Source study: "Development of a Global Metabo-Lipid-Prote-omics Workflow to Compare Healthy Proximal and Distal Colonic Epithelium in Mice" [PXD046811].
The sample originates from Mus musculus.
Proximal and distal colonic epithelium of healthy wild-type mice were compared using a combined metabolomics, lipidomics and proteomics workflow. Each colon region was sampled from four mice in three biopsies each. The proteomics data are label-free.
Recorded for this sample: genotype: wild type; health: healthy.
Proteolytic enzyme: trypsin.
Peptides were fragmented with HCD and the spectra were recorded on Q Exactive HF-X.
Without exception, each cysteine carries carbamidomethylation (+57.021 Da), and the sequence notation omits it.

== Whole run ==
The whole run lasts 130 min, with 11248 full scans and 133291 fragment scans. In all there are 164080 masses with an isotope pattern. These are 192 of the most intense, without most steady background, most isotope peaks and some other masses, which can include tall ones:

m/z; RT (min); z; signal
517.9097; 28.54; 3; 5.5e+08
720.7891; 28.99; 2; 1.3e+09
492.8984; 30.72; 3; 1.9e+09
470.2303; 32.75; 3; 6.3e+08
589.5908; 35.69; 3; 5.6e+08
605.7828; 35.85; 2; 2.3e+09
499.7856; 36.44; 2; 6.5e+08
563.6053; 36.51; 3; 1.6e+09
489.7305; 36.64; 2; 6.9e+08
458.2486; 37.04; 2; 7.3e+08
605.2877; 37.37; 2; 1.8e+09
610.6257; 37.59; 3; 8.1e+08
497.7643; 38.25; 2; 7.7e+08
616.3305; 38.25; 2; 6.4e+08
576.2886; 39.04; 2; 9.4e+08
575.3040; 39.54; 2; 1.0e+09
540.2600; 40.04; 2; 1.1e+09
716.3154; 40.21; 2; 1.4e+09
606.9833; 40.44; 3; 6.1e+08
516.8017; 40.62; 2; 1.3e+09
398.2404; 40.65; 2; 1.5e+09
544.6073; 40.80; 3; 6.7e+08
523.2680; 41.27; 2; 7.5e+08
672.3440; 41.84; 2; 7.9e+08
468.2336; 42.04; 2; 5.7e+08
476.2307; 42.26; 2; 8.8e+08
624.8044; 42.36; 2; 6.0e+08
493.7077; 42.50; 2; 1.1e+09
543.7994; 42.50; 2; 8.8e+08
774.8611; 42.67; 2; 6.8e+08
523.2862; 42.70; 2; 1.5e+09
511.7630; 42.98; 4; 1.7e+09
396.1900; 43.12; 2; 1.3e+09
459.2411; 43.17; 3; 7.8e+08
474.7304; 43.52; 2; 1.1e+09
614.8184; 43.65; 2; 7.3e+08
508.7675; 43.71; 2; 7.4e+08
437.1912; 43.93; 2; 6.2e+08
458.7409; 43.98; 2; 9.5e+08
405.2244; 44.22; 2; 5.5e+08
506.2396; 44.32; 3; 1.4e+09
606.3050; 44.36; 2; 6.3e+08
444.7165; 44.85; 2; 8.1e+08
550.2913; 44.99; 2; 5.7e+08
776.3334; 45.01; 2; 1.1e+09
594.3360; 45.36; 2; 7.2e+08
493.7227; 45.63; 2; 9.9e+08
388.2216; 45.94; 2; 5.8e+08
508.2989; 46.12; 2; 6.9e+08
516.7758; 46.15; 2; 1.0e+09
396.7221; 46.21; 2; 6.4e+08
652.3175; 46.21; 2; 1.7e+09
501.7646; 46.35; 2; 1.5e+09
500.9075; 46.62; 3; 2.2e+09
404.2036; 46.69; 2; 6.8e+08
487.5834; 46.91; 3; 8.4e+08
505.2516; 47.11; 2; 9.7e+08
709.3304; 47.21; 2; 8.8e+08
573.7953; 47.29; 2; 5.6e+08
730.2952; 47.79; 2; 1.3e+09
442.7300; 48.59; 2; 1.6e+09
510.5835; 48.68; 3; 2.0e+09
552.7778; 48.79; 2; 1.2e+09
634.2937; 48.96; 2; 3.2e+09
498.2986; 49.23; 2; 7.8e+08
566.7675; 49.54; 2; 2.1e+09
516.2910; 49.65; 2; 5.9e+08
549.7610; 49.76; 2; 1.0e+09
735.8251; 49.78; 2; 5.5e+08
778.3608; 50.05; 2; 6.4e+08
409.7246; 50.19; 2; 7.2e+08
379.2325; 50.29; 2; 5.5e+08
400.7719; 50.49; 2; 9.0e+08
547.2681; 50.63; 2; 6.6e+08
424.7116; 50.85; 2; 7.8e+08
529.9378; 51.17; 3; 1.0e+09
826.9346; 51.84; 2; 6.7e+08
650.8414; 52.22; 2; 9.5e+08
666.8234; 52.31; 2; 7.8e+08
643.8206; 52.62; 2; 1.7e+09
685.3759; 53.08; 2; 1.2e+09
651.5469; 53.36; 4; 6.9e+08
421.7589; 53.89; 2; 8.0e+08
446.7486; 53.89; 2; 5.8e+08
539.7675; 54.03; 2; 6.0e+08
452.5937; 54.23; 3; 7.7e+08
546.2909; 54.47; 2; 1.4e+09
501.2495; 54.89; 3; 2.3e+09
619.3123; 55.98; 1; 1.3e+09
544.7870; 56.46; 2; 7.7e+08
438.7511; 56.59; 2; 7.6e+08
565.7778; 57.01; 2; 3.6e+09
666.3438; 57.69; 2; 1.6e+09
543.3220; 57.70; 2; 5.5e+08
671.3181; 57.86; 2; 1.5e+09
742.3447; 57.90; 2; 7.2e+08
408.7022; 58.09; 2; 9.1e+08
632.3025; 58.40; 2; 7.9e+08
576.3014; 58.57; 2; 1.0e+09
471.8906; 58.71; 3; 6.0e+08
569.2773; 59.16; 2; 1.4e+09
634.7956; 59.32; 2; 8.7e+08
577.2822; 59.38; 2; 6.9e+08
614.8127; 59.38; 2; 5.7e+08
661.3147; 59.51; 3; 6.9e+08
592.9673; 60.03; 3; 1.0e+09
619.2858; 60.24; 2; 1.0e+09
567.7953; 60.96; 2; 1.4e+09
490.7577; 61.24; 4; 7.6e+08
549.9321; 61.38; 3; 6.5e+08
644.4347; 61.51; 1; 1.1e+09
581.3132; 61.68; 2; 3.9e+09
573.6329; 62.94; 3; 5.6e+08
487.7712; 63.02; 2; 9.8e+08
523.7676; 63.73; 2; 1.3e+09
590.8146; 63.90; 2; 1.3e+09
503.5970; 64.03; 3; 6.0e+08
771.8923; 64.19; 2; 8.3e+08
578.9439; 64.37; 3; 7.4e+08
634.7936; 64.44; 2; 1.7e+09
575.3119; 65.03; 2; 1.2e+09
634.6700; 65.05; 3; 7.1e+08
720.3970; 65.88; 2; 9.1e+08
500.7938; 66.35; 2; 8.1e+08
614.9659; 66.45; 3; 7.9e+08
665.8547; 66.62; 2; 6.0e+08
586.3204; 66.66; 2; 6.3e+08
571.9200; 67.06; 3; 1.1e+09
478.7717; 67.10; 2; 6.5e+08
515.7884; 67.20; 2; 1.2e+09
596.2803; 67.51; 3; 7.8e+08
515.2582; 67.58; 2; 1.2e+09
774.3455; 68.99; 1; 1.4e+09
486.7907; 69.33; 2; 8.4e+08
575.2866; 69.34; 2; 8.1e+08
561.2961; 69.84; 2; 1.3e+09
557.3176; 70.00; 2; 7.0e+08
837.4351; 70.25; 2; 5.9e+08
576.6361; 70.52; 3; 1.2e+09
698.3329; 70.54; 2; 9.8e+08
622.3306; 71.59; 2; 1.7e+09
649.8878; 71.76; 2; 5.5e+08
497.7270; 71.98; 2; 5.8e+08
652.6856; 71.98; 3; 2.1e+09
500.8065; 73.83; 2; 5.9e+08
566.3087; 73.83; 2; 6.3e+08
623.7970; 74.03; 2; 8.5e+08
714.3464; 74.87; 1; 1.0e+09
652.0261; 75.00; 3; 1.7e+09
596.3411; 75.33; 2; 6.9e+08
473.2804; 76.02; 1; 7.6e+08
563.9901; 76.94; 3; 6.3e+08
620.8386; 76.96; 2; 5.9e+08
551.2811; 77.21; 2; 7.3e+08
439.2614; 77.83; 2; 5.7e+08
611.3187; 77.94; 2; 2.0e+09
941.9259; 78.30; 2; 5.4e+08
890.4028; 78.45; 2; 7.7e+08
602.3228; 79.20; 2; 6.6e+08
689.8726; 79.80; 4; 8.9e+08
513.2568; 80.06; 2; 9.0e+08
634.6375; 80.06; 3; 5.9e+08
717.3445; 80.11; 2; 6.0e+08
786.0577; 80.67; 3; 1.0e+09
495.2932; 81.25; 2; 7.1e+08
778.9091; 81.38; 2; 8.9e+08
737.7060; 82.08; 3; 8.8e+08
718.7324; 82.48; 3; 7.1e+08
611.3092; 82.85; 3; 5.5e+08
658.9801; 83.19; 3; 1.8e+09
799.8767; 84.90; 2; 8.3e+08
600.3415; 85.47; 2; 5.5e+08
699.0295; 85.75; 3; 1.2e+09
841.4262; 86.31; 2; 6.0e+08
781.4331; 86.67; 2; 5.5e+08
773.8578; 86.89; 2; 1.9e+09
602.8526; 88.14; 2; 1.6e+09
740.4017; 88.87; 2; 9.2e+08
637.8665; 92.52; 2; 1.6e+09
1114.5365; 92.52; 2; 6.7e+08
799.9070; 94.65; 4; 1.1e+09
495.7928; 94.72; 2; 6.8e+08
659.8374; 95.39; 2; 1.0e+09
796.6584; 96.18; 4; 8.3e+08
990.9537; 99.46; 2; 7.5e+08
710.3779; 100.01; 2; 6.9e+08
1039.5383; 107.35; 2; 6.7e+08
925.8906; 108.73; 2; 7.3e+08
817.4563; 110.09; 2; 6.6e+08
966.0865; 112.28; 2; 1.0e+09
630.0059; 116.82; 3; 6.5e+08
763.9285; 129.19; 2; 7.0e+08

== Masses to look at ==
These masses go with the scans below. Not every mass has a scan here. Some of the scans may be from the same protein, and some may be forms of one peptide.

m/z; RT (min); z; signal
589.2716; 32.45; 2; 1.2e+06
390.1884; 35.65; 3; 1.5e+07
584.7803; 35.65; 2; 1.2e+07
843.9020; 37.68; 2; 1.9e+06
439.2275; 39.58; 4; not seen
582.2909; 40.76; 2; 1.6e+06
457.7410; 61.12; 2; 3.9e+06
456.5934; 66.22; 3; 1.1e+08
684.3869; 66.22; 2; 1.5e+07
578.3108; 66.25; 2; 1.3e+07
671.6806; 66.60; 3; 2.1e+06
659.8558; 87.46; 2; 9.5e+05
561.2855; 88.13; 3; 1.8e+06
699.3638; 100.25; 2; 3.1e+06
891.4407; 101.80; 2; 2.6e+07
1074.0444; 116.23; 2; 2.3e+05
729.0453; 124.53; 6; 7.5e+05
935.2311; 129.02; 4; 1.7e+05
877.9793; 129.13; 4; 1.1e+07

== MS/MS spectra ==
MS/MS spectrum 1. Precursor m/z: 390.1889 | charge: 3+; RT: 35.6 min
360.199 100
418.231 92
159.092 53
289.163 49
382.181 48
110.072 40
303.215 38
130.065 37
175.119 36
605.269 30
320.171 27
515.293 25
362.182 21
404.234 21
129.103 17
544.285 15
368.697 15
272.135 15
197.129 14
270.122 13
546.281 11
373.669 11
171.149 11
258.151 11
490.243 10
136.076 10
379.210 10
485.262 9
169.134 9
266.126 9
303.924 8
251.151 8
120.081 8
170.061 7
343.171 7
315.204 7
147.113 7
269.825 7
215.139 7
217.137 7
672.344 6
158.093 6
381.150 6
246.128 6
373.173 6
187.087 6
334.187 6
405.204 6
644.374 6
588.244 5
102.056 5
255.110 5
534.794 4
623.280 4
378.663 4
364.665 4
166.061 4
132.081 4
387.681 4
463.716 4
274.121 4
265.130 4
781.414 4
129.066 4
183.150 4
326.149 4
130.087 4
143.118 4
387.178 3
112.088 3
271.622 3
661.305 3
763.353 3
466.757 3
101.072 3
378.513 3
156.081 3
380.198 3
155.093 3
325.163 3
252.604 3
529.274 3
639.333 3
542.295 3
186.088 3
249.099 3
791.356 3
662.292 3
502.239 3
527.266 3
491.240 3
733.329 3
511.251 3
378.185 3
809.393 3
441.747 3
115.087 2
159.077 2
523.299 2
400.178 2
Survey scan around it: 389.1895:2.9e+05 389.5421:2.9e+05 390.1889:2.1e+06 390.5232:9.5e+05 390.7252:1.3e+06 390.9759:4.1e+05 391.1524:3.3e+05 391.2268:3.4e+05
Rank 1: EIHQDWANR
Estimated confidence: 99%
Protein: Protein BRICK1 (Brk1, Q91VR8)
Matched peaks:
y1+ 175.12
y2+ 289.16
y3+ 360.20
y4+ 546.28
y5+ 661.31
y7++ 463.72
b3+ 380.20
b5+ 623.28
y1-NH3+ 158.09
y2-NH3+ 272.14
y3-NH3+ 343.17
y4-NH3++ 265.13
y8-H2O++ 511.25
b3-H2O+ 362.18
b4-H2O+ 490.24
b5-H2O+ 605.27
b6-H2O+ 791.36
a1+ 102.06
a2+ 215.14
internal IHQ 379.21
internal HQD 381.15
immonium Q 101.07
immonium H 110.07
immonium R-NH3 112.09
immonium W 159.09

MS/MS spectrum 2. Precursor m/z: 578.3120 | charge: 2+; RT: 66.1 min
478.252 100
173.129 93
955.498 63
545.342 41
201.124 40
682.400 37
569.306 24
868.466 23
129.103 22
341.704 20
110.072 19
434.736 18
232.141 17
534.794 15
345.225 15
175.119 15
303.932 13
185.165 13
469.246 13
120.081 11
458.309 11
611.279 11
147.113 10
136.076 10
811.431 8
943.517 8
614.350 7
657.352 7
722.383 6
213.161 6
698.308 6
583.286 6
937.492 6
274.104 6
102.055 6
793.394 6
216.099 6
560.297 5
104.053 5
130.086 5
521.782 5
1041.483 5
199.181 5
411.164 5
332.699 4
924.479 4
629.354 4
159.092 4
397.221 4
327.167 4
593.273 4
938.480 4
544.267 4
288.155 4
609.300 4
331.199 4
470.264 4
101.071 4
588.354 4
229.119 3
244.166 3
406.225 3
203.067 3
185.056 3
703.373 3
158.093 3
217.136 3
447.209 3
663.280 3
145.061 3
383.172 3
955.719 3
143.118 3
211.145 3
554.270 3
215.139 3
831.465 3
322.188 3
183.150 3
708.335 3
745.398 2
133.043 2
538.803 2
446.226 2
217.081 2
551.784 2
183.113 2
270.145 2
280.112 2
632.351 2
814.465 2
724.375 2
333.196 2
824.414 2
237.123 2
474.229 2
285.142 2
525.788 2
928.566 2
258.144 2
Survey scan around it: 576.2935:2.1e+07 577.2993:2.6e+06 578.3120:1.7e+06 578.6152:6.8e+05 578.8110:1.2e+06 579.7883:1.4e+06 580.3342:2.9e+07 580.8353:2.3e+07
Rank 1: SLSGEHSIIGR
Estimated confidence: 99%
Protein: Superoxide dismutase [Cu-Zn] (Sod1, P08228)
Matched peaks:
y1+ 175.12
y2+ 232.14
y3+ 345.23
y4+ 458.31
y5+ 545.34
y6+ 682.40
y6++ 341.70
y7++ 406.23
y8+ 868.47
y8++ 434.74
y9+ 955.50
y9++ 478.25
y10++ 534.79
b2+ 201.12
b3+ 288.16
b6+ 611.28
b7+ 698.31
b9+ 924.48
y1-NH3+ 158.09
y6-H2O++ 332.70
y7-H2O++ 397.22
y9-H2O+ 937.49
y9-H2O++ 469.25
y10-H2O++ 525.79
b2-H2O+ 183.11
b3-H2O+ 270.15
b4-H2O+ 327.17
b6-H2O+ 593.27
a2+ 173.13
a6+ 583.29
p-H2O++ 569.31
internal SG 145.06
internal LSG 258.14
internal SGE 274.10
internal SGEH 411.16
immonium E 102.06
immonium H 110.07

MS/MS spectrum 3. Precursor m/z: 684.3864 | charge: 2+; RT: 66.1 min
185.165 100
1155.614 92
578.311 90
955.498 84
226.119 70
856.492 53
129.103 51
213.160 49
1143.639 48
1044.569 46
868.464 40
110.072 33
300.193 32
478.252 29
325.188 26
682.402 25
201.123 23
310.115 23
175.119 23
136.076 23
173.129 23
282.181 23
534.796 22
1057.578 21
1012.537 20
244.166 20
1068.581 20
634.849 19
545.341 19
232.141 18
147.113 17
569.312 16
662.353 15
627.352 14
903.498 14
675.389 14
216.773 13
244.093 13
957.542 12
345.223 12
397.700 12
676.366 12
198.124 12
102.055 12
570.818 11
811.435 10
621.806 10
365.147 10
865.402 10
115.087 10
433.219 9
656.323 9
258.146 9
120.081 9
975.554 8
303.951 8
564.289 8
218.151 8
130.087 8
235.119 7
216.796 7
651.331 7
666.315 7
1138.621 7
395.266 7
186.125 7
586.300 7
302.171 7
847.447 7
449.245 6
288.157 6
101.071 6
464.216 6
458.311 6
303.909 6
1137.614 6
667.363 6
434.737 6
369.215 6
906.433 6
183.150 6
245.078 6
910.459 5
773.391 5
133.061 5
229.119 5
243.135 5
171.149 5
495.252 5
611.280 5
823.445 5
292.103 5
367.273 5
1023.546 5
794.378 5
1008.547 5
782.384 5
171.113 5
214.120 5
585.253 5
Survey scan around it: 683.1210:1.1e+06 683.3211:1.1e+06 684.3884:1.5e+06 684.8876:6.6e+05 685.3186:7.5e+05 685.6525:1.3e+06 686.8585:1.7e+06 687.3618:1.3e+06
Compared with scan 2, the neutral mass is about 212.15 Da heavier. The two peak together, so the shorter may have broken off the longer in the ion source. Recurring here: that scan's y4+, y5+, y6+, y8+, y8++, y9+, y9++ and y10++. Moved by the same mass: scan 2's b7+ to 910.46 (b9+ here).
Rank 1: VISLSGEHSIIGR
Estimated confidence: 99%
Protein: Superoxide dismutase [Cu-Zn] (Sod1, P08228)
Matched peaks:
y1+ 175.12
y2+ 232.14
y3+ 345.22
y4+ 458.31
y5+ 545.34
y6+ 682.40
y7+ 811.44
y8+ 868.46
y8++ 434.74
y9+ 955.50
y9++ 478.25
y10+ 1068.58
y10++ 534.80
y11+ 1155.61
y11++ 578.31
y12++ 634.85
b2+ 213.16
b3+ 300.19
b9+ 910.46
b10+ 1023.55
y11-H2O+ 1137.61
y11-H2O++ 569.31
b3-H2O+ 282.18
b4-H2O+ 395.27
a2+ 185.17
p-H2O++ 675.39
internal IG 171.11
internal IS-CO 173.13
internal IS 201.12
internal LSG 258.15
internal SLS 288.16
immonium E 102.06
immonium H 110.07
y11-H2O+ isotope 1138.62

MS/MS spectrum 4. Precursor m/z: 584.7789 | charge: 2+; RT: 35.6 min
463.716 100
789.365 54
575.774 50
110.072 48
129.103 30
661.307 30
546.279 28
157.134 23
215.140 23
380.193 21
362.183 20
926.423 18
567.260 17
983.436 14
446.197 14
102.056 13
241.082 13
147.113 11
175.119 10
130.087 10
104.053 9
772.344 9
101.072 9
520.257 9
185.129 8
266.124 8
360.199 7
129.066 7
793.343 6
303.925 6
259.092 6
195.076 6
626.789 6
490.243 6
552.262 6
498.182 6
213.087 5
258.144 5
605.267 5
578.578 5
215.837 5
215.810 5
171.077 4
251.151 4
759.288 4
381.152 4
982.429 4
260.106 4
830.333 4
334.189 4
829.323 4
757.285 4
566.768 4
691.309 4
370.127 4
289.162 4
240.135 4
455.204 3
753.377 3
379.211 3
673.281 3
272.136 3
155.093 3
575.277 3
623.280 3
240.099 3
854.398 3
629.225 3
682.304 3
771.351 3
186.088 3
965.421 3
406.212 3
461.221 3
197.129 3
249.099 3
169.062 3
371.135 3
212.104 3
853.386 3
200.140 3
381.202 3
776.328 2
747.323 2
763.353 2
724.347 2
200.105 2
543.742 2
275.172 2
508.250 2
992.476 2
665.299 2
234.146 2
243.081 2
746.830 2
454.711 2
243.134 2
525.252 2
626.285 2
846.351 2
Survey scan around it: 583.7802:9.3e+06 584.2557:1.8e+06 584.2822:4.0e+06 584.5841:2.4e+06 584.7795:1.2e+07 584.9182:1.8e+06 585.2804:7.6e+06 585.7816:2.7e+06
Same neutral mass as scan 1, in a different charge state and at about the same time. Recurring here: that scan's b3+, b5+, y1+, y2+, y3+, y4+, y5+ and y7++.
Rank 1: EIHQDWANR
Estimated confidence: 99%
Protein: Protein BRICK1 (Brk1, Q91VR8)
Matched peaks:
y1+ 175.12
y2+ 289.16
y3+ 360.20
y4+ 546.28
y5+ 661.31
y6+ 789.37
y7+ 926.42
y7++ 463.72
y8++ 520.26
b2+ 243.13
b3+ 380.19
b4+ 508.25
b5+ 623.28
y2-NH3+ 272.14
y6-H2O+ 771.35
y6-NH3+ 772.34
y7-H2O++ 454.71
y7-NH3++ 455.20
b3-H2O+ 362.18
b4-H2O+ 490.24
b5-H2O+ 605.27
a1+ 102.06
a2+ 215.14
p-H2O++ 575.77
internal AN 186.09
internal IH 251.15
internal HQ 266.12
internal IHQ 379.21
internal HQD 381.15
immonium Q 101.07
immonium H 110.07

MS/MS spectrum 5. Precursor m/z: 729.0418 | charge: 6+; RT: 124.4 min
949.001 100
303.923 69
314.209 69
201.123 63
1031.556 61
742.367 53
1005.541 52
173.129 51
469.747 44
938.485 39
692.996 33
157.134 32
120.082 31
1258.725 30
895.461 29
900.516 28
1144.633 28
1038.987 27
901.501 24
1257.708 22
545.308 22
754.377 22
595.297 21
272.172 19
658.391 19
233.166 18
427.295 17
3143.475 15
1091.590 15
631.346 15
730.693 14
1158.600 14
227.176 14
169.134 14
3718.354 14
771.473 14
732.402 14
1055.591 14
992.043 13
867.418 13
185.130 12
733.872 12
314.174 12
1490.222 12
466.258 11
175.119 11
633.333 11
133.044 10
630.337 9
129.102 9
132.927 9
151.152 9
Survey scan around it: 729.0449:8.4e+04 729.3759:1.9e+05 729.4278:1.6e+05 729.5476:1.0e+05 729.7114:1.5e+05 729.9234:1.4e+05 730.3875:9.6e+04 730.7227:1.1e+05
Rank 1: FLQDKDFLVGPHISLADLVAITELMHPVGGGCPVFEGHPR
Estimated confidence: 90%
Protein: Glutathione S-transferase theta-1 (Gstt1, Q64471)
Matched peaks:
y1+ 175.12
y2+ 272.17
y4+ 466.26
y5+ 595.30
y6+ 742.37
y8+ 938.49
y8++ 469.75
y19++ 1038.99
y19+++ 693.00
y20+++ 730.69
y21+++ 754.38
b17++ 949.00
b18++ 1005.54
a2+ 233.17
immonium F 120.08
immonium C(cam) 133.04
Probably co-isolated: TVLIMELINNVAK (2+), giving b2+ 201.12, b3+ 314.21, b4+ 427.30, y5+ 545.31, y6+ 658.39, y7+ 771.47, y8+ 900.52, y9+ 1031.56

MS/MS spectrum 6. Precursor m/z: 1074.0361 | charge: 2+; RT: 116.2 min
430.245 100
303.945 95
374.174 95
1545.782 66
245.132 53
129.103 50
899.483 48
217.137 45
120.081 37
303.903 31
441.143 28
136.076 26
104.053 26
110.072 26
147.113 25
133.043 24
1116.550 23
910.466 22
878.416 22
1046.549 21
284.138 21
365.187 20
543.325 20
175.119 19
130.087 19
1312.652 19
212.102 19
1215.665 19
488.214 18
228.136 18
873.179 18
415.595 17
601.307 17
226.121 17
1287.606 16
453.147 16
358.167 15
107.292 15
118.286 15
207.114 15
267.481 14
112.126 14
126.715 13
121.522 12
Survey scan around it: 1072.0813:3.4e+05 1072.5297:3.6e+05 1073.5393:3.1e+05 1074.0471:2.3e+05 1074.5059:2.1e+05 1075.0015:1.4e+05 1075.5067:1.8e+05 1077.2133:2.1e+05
Rank 1: MIEINPDLSSFPQMIPWK via the M+1 peak
Estimated confidence: 75%
Also possible: MIEIN[+0.9840]PDLSSFPQMIPWK (15%)
Deamidation and a 13C precursor both add about 1 Da.
Protein: Schlafen family member 5 (Slfn5, Q8CBA2)
Matched peaks for the leading candidate:
y1+ 147.11
y3+ 430.25
y4+ 543.33
y7+ 899.48
y8+ 1046.55
y13+ 1545.78
b2+ 245.13
b3+ 374.17
b5+ 601.31
y1-H2O+ 129.10
y1-NH3+ 130.09
y9-NH3+ 1116.55
a2+ 217.14
internal NP 212.10
internal PQ 226.12
internal IN 228.14
internal PW 284.14
immonium M 104.05
immonium F 120.08

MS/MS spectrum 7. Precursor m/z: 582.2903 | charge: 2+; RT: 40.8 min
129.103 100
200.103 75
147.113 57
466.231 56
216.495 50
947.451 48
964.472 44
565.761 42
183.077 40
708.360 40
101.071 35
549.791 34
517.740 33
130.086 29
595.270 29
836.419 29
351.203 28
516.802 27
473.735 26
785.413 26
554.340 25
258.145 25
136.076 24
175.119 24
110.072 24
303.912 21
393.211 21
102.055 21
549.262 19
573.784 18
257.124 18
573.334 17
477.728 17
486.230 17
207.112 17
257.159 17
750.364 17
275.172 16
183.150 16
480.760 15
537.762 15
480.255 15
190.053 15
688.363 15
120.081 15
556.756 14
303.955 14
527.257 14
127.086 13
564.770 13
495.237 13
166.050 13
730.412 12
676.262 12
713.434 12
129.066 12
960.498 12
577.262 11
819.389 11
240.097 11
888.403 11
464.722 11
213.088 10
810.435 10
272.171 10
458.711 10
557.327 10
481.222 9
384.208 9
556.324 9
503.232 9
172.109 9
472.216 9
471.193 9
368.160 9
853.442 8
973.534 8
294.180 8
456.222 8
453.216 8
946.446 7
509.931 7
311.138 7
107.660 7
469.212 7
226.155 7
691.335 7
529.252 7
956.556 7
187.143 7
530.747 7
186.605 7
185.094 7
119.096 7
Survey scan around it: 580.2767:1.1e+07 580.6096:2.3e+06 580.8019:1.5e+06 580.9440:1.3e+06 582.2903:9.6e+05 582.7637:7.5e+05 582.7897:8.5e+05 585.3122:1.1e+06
Rank 1: AQQQLEN[+0.9840]GFK
Estimated confidence: 99%
Protein: Cdc42-interacting protein 4 (Trip10, Q8CJ53)
Matched peaks:
y1+ 147.11
y2+ 294.18
y3+ 351.20
y4+ 466.23
y5+ 595.27
y6+ 708.36
y7+ 836.42
y8+ 964.47
b2+ 200.10
b4+ 456.22
y1-H2O+ 129.10
y1-NH3+ 130.09
y5-H2O+ 577.26
y6-NH3+ 691.34
y7-NH3+ 819.39
y8-NH3+ 947.45
y8-H2O++ 473.74
y9-H2O++ 537.76
b2-NH3+ 183.08
b3-NH3+ 311.14
a2+ 172.11
p-NH3++ 573.78
immonium Q 101.07
immonium E 102.06
immonium F 120.08

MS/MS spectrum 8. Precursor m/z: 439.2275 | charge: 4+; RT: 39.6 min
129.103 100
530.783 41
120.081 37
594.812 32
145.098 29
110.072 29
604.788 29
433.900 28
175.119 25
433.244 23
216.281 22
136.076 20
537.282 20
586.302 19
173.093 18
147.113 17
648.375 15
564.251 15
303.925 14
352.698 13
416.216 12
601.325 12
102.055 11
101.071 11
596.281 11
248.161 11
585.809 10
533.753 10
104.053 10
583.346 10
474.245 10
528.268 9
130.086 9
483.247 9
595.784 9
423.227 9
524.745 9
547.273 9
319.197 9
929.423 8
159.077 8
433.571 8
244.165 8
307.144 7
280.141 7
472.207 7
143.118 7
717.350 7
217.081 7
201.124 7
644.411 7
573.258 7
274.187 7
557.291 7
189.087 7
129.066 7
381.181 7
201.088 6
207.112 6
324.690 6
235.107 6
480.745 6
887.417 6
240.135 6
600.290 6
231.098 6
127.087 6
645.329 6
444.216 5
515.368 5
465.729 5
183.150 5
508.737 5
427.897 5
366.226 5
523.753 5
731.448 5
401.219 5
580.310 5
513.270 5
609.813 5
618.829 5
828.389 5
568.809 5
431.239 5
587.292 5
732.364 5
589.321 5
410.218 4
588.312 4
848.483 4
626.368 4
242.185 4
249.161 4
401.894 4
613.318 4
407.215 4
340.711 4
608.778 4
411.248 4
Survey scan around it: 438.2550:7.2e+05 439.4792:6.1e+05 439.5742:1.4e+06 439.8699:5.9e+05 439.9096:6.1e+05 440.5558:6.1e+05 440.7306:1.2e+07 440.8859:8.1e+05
Rank 1: AAHTAERLDQDINATK
Estimated confidence: 99%
Protein: Cdc42-interacting protein 4 (Trip10, Q8CJ53)
Matched peaks:
y1+ 147.11
y2+ 248.16
y3+ 319.20
y4+ 433.24
b3+ 280.14
b9++ 483.25
b10++ 547.27
b11++ 604.79
y1-H2O+ 129.10
y1-NH3+ 130.09
y4-NH3+ 416.22
y8-NH3+ 887.42
y8-NH3++ 444.22
b9-H2O++ 474.25
b11-H2O++ 595.78
b11-NH3++ 596.28
immonium Q 101.07
immonium E 102.06
immonium H 110.07

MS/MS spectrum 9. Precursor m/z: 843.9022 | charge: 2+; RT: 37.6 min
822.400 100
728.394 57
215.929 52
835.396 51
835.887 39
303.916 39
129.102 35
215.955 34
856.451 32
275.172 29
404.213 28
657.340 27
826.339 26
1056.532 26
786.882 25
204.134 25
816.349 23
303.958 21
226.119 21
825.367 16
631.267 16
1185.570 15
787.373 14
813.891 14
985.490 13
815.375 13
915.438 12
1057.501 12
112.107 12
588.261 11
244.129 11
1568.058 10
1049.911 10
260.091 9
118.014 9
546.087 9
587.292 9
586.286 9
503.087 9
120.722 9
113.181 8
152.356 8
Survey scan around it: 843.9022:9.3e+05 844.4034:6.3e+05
Rank 1: no confident match

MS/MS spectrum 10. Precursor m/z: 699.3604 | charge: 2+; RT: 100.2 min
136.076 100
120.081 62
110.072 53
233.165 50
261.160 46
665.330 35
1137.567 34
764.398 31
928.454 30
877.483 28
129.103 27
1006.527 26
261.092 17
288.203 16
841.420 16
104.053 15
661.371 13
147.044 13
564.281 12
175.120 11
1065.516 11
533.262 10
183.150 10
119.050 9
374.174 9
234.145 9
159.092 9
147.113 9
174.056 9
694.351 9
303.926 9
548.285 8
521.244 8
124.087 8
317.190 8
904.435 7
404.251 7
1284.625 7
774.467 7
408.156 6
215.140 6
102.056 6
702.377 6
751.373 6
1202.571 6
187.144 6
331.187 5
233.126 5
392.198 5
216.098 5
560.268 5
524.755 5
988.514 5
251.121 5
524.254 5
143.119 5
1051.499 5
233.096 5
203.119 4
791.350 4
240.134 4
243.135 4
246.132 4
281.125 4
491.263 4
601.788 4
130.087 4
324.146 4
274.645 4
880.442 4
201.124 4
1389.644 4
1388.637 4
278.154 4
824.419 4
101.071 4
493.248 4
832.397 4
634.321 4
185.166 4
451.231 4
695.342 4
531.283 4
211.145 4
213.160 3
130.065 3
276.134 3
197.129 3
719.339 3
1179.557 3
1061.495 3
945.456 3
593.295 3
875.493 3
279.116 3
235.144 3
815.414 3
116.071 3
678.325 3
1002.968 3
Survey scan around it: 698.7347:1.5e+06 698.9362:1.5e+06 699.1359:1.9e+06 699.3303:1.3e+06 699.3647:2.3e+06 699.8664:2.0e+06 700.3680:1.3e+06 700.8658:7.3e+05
Rank 1: LFMELVTCGLSK
Estimated confidence: 99%
Protein: Small ribosomal subunit protein mS31 (Mrps31, Q61733)
Matched peaks:
y1+ 147.11
y2+ 234.15
y4+ 404.25
y5+ 564.28
y6+ 665.33
y7+ 764.40
y8+ 877.48
y9+ 1006.53
y10+ 1137.57
y11+ 1284.63
b2+ 261.16
b3+ 392.20
b4+ 521.24
b9+ 1051.50
y1-H2O+ 129.10
y1-NH3+ 130.09
y9-H2O+ 988.51
a2+ 233.17
a4+ 493.25
internal MEL 374.17
internal FME 408.16
immonium E 102.06
immonium M 104.05
immonium F 120.08

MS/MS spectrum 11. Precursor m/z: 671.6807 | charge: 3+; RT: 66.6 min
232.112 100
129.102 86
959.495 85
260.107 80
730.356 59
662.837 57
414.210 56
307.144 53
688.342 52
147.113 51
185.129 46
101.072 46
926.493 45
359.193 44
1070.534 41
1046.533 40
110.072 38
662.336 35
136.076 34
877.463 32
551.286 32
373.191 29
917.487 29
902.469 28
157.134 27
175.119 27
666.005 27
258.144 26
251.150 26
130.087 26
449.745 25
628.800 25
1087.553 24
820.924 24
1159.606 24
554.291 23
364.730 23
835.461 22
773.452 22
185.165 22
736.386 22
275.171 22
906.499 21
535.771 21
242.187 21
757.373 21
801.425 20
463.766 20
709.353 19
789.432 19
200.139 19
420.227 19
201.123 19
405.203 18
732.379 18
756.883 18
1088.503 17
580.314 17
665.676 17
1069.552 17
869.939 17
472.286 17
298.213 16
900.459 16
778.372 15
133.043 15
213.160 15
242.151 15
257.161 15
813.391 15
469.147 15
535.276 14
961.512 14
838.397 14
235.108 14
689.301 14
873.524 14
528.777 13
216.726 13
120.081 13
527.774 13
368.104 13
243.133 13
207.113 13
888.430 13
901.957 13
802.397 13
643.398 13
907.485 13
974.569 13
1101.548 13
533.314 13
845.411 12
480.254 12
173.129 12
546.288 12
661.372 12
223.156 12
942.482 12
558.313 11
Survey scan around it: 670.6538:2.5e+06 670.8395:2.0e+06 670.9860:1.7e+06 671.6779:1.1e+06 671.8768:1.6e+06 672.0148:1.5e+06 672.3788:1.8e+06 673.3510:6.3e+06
Rank 1: CVLKGDGPVQGTIHFEQK
Estimated confidence: 99%
Protein: Superoxide dismutase [Cu-Zn] (Sod1, P08228)
Matched peaks:
y1+ 147.11
y2+ 275.17
y4+ 551.29
y5+ 688.34
y6+ 801.43
y7+ 902.47
y8+ 959.50
y8++ 480.25
y9+ 1087.55
y14++ 756.88
y15++ 820.92
y16++ 877.46
b2+ 260.11
b3+ 373.19
b4++ 251.15
b5+ 558.31
b7+ 730.36
b8++ 414.21
b9+ 926.49
b10++ 527.77
b16++ 869.94
y1-H2O+ 129.10
y1-NH3+ 130.09
y2-H2O+ 257.16
y2-NH3+ 258.14
y8-NH3+ 942.48
y9-H2O+ 1069.55
y9-NH3+ 1070.53
y9-H2O++ 535.28
y9-NH3++ 535.77
y12-NH3++ 662.34
b8-H2O++ 405.20
a1+ 133.04
a2+ 232.11
p-H2O+++ 665.68
p-NH3+++ 666.01
internal VL-CO 185.17
internal VL 213.16
internal LK 242.19
immonium Q 101.07
immonium H 110.07
immonium F 120.08
y12-NH3++ isotope 662.84

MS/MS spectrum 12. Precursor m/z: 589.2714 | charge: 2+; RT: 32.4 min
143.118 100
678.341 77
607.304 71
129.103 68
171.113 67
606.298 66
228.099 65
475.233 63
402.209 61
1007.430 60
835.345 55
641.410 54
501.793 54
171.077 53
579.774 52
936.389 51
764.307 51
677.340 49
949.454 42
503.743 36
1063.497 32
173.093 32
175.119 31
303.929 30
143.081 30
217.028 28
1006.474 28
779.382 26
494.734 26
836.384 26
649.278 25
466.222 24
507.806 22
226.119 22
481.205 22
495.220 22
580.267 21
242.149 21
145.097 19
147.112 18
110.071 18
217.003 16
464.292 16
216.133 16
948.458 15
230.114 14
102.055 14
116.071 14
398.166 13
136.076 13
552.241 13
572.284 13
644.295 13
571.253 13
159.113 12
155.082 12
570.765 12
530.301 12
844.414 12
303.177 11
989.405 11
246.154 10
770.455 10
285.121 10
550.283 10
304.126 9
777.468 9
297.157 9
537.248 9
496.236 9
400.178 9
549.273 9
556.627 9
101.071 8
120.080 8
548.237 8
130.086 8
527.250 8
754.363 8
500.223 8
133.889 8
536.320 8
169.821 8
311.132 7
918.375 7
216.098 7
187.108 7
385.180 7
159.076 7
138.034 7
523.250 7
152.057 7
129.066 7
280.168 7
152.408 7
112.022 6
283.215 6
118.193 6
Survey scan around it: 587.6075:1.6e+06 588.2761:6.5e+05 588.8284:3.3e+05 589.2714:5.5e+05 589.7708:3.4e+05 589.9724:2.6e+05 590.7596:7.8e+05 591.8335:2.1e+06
Rank 1: GIATADTDEER
Estimated confidence: 99%
Protein: Caspase-12 (Casp12, O08736)
Matched peaks:
y1+ 175.12
y4+ 548.24
y5+ 649.28
y6+ 764.31
y7+ 835.35
y8+ 936.39
y9+ 1007.43
b2+ 171.11
b3+ 242.15
y8-H2O+ 918.38
y10-NH3++ 552.24
a2+ 143.12
p-H2O++ 580.27
immonium E 102.06

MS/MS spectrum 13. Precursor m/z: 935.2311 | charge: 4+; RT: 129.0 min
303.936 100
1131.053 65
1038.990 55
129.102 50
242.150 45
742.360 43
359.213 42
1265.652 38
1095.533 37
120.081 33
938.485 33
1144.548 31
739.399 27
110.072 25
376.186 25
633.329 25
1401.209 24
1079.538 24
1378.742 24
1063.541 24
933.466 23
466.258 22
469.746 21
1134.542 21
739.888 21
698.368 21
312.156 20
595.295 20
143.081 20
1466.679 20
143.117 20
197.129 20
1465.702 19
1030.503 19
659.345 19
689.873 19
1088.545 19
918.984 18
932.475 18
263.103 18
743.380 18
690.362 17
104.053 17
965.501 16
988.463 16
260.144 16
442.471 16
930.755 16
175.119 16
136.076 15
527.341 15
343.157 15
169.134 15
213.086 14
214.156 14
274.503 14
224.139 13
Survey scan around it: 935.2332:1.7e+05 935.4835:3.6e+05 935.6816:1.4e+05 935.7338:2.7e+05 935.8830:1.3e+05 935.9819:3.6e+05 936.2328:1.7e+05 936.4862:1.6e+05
Relative to scan 5, the neutral mass is about 631.31 Da lighter. The peaks in common include that scan's y1+, y5+, y6+, y8+, y8++ and y19++. Moved by the same mass, divided by the ion's charge: scan 5's b18++ to 689.87 (b13++ here).
Rank 1: DFLVGPHISLADLVAITELMHPVGGGCPVFEGHPR
Estimated confidence: 90%
Protein: Glutathione S-transferase theta-1 (Gstt1, Q64471)
Matched peaks:
y1+ 175.12
y5+ 595.30
y6+ 742.36
y8+ 938.49
y8++ 469.75
y14+ 1465.70
y18++ 988.46
y19++ 1038.99
y20++ 1095.53
y21++ 1131.05
y31+++ 1088.55
b2+ 263.10
b3+ 376.19
b12+ 1265.65
b12++ 633.33
b13+ 1378.74
b13++ 689.87
b14++ 739.40
internal PV-CO 169.13
internal PV 197.13
immonium M 104.05
immonium H 110.07
immonium F 120.08

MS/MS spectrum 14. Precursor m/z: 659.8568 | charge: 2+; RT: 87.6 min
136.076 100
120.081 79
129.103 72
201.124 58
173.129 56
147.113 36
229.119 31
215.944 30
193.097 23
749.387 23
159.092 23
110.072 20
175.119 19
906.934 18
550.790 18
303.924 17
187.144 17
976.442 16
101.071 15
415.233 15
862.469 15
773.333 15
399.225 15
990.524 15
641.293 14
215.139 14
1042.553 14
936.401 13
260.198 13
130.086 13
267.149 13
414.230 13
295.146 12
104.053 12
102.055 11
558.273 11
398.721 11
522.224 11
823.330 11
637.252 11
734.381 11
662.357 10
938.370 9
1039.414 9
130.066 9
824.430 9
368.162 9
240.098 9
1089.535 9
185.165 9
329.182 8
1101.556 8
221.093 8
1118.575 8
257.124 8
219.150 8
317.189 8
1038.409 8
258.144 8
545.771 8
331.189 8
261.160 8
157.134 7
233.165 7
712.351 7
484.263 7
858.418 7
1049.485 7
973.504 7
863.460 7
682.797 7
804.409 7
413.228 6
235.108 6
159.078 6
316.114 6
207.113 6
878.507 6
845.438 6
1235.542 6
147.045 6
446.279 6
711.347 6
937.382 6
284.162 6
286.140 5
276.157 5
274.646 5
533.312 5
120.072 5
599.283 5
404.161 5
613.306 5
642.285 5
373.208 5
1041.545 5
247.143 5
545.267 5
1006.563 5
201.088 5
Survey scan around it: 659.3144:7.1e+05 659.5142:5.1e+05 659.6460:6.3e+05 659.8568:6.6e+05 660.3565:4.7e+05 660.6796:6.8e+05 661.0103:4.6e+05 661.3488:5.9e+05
Rank 1: SIQQLSESWLK
Estimated confidence: 99%
Protein: A-kinase anchor protein 9 (Akap9, Q70FJ1)
Matched peaks:
y1+ 147.11
y2+ 260.20
y3+ 446.28
y4+ 533.31
y5+ 662.36
y6+ 749.39
y7+ 862.47
y8+ 990.52
y9+ 1118.58
b2+ 201.12
b3+ 329.18
y1-H2O+ 129.10
y1-NH3+ 130.09
y7-NH3+ 845.44
y8-NH3+ 973.50
y9-NH3+ 1101.56
y9-H2O++ 550.79
a2+ 173.13
immonium Q 101.07
immonium E 102.06
immonium W 159.09

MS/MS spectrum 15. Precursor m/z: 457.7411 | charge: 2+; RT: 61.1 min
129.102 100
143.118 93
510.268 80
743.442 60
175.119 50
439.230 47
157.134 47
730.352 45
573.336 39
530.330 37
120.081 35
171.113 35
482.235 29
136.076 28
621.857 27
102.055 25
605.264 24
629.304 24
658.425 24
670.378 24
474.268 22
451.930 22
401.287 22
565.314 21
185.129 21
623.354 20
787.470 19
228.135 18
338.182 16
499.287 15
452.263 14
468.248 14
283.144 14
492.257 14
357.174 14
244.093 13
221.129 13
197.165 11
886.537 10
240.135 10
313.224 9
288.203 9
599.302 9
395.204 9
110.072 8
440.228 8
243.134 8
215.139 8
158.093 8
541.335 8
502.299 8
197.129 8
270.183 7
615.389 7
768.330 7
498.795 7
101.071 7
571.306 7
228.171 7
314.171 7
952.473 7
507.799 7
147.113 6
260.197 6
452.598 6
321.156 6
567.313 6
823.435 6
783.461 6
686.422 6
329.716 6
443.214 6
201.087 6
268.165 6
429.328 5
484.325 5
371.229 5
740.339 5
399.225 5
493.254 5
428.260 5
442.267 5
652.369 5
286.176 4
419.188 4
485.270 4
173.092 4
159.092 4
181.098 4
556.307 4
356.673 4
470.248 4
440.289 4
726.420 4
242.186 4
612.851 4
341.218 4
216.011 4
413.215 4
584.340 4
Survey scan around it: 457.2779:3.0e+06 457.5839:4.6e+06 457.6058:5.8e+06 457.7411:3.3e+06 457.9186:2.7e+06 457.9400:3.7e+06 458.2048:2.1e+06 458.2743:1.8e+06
Rank 1: TALAPGNDR
Estimated confidence: 50%
Also possible: another sequence or form (50%)
Protein: MAP/microtubule affinity-regulating kinase 4 (Mark4, Q8CIP4), if the peptide is right
Matched peaks:
y1+ 175.12
y6+ 629.30
b2+ 173.09
b3+ 286.18
y1-NH3+ 158.09
b3-H2O+ 268.17

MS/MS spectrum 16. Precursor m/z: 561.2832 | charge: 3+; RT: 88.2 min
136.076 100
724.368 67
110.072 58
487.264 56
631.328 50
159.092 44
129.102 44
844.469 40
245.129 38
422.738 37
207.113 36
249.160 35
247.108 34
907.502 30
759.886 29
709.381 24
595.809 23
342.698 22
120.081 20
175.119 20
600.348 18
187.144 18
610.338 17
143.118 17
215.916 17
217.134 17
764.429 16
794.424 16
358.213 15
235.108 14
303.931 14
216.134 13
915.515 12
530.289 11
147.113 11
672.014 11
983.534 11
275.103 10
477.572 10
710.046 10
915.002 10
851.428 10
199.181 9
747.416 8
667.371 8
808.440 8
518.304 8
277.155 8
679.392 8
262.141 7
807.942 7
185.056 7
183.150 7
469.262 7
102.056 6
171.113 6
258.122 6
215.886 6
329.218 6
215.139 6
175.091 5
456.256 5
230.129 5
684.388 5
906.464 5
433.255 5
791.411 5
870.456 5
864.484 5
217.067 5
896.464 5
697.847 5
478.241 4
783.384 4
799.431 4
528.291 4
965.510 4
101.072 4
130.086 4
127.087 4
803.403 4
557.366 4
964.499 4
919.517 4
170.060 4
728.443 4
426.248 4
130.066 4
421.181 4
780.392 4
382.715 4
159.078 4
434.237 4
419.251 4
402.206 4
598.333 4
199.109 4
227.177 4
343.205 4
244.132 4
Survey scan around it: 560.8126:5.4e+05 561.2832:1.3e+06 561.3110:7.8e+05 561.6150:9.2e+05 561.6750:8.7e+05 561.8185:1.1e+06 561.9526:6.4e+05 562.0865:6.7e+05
Rank 1: YAWAMFLDRPQQR
Estimated confidence: 99%
Protein: Dipeptidyl peptidase 9 (Dpp9, Q8BVG4)
Matched peaks:
y1+ 175.12
y4+ 528.29
y5+ 684.39
y5++ 342.70
y8++ 530.29
y9++ 595.81
y10++ 631.33
y11++ 724.37
y12++ 759.89
b2+ 235.11
y5-NH3+ 667.37
a2+ 207.11
immonium Q 101.07
immonium F 120.08
immonium Y 136.08
immonium W 159.09
Probably co-isolated: YIPFLPGTGR (2+), giving b2+ 277.16, y5+ 487.26, y6+ 600.35, y7+ 747.42, y8+ 844.47

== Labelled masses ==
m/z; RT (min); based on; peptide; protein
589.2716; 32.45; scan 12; GIATADTDEER; Casp12
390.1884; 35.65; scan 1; EIHQDWANR; Brk1
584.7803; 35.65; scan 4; EIHQDWANR; Brk1
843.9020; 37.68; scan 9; unknown; -
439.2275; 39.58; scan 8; AAHTAERLDQDINATK; Trip10
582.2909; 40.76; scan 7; AQQQLEN[+0.9840]GFK; Trip10
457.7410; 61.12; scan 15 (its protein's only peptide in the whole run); TALAPGNDR (only a guess); Mark4, if the peptide is right (rests on one peptide)
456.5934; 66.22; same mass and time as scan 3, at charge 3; VISLSGEHSIIGR; Sod1
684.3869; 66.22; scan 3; VISLSGEHSIIGR; Sod1
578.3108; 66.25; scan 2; SLSGEHSIIGR; Sod1
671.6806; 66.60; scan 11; CVLKGDGPVQGTIHFEQK; Sod1
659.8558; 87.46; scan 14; SIQQLSESWLK; Akap9
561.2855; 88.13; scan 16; YAWAMFLDRPQQR; Dpp9
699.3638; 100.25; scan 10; LFMELVTCGLSK; Mrps31
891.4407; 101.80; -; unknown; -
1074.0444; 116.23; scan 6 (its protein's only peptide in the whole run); MIEINPDLSSFPQMIPWK via the M+1 peak (uncertain); Slfn5 (rests on one peptide)
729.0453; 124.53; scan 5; FLQDKDFLVGPHISLADLVAITELMHPVGGGCPVFEGHPR; Gstt1
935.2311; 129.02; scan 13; DFLVGPHISLADLVAITELMHPVGGGCPVFEGHPR; Gstt1
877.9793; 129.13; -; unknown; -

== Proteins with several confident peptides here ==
- Scans 2, 3 and 11: 3 peptides of Superoxide dismutase [Cu-Zn] (Sod1, P08228). These scans cover residues 7-24 and 104-116 of its 154 residues.
- Scans 5 and 13: 2 peptides of Glutathione S-transferase theta-1 (Gstt1, Q64471). These scans cover residues 151-190 of its 240 residues.
- Scans 7 and 8: 2 peptides of Cdc42-interacting protein 4 (Trip10, Q8CJ53). These scans cover residues 123-132 and 151-166 of its 603 residues.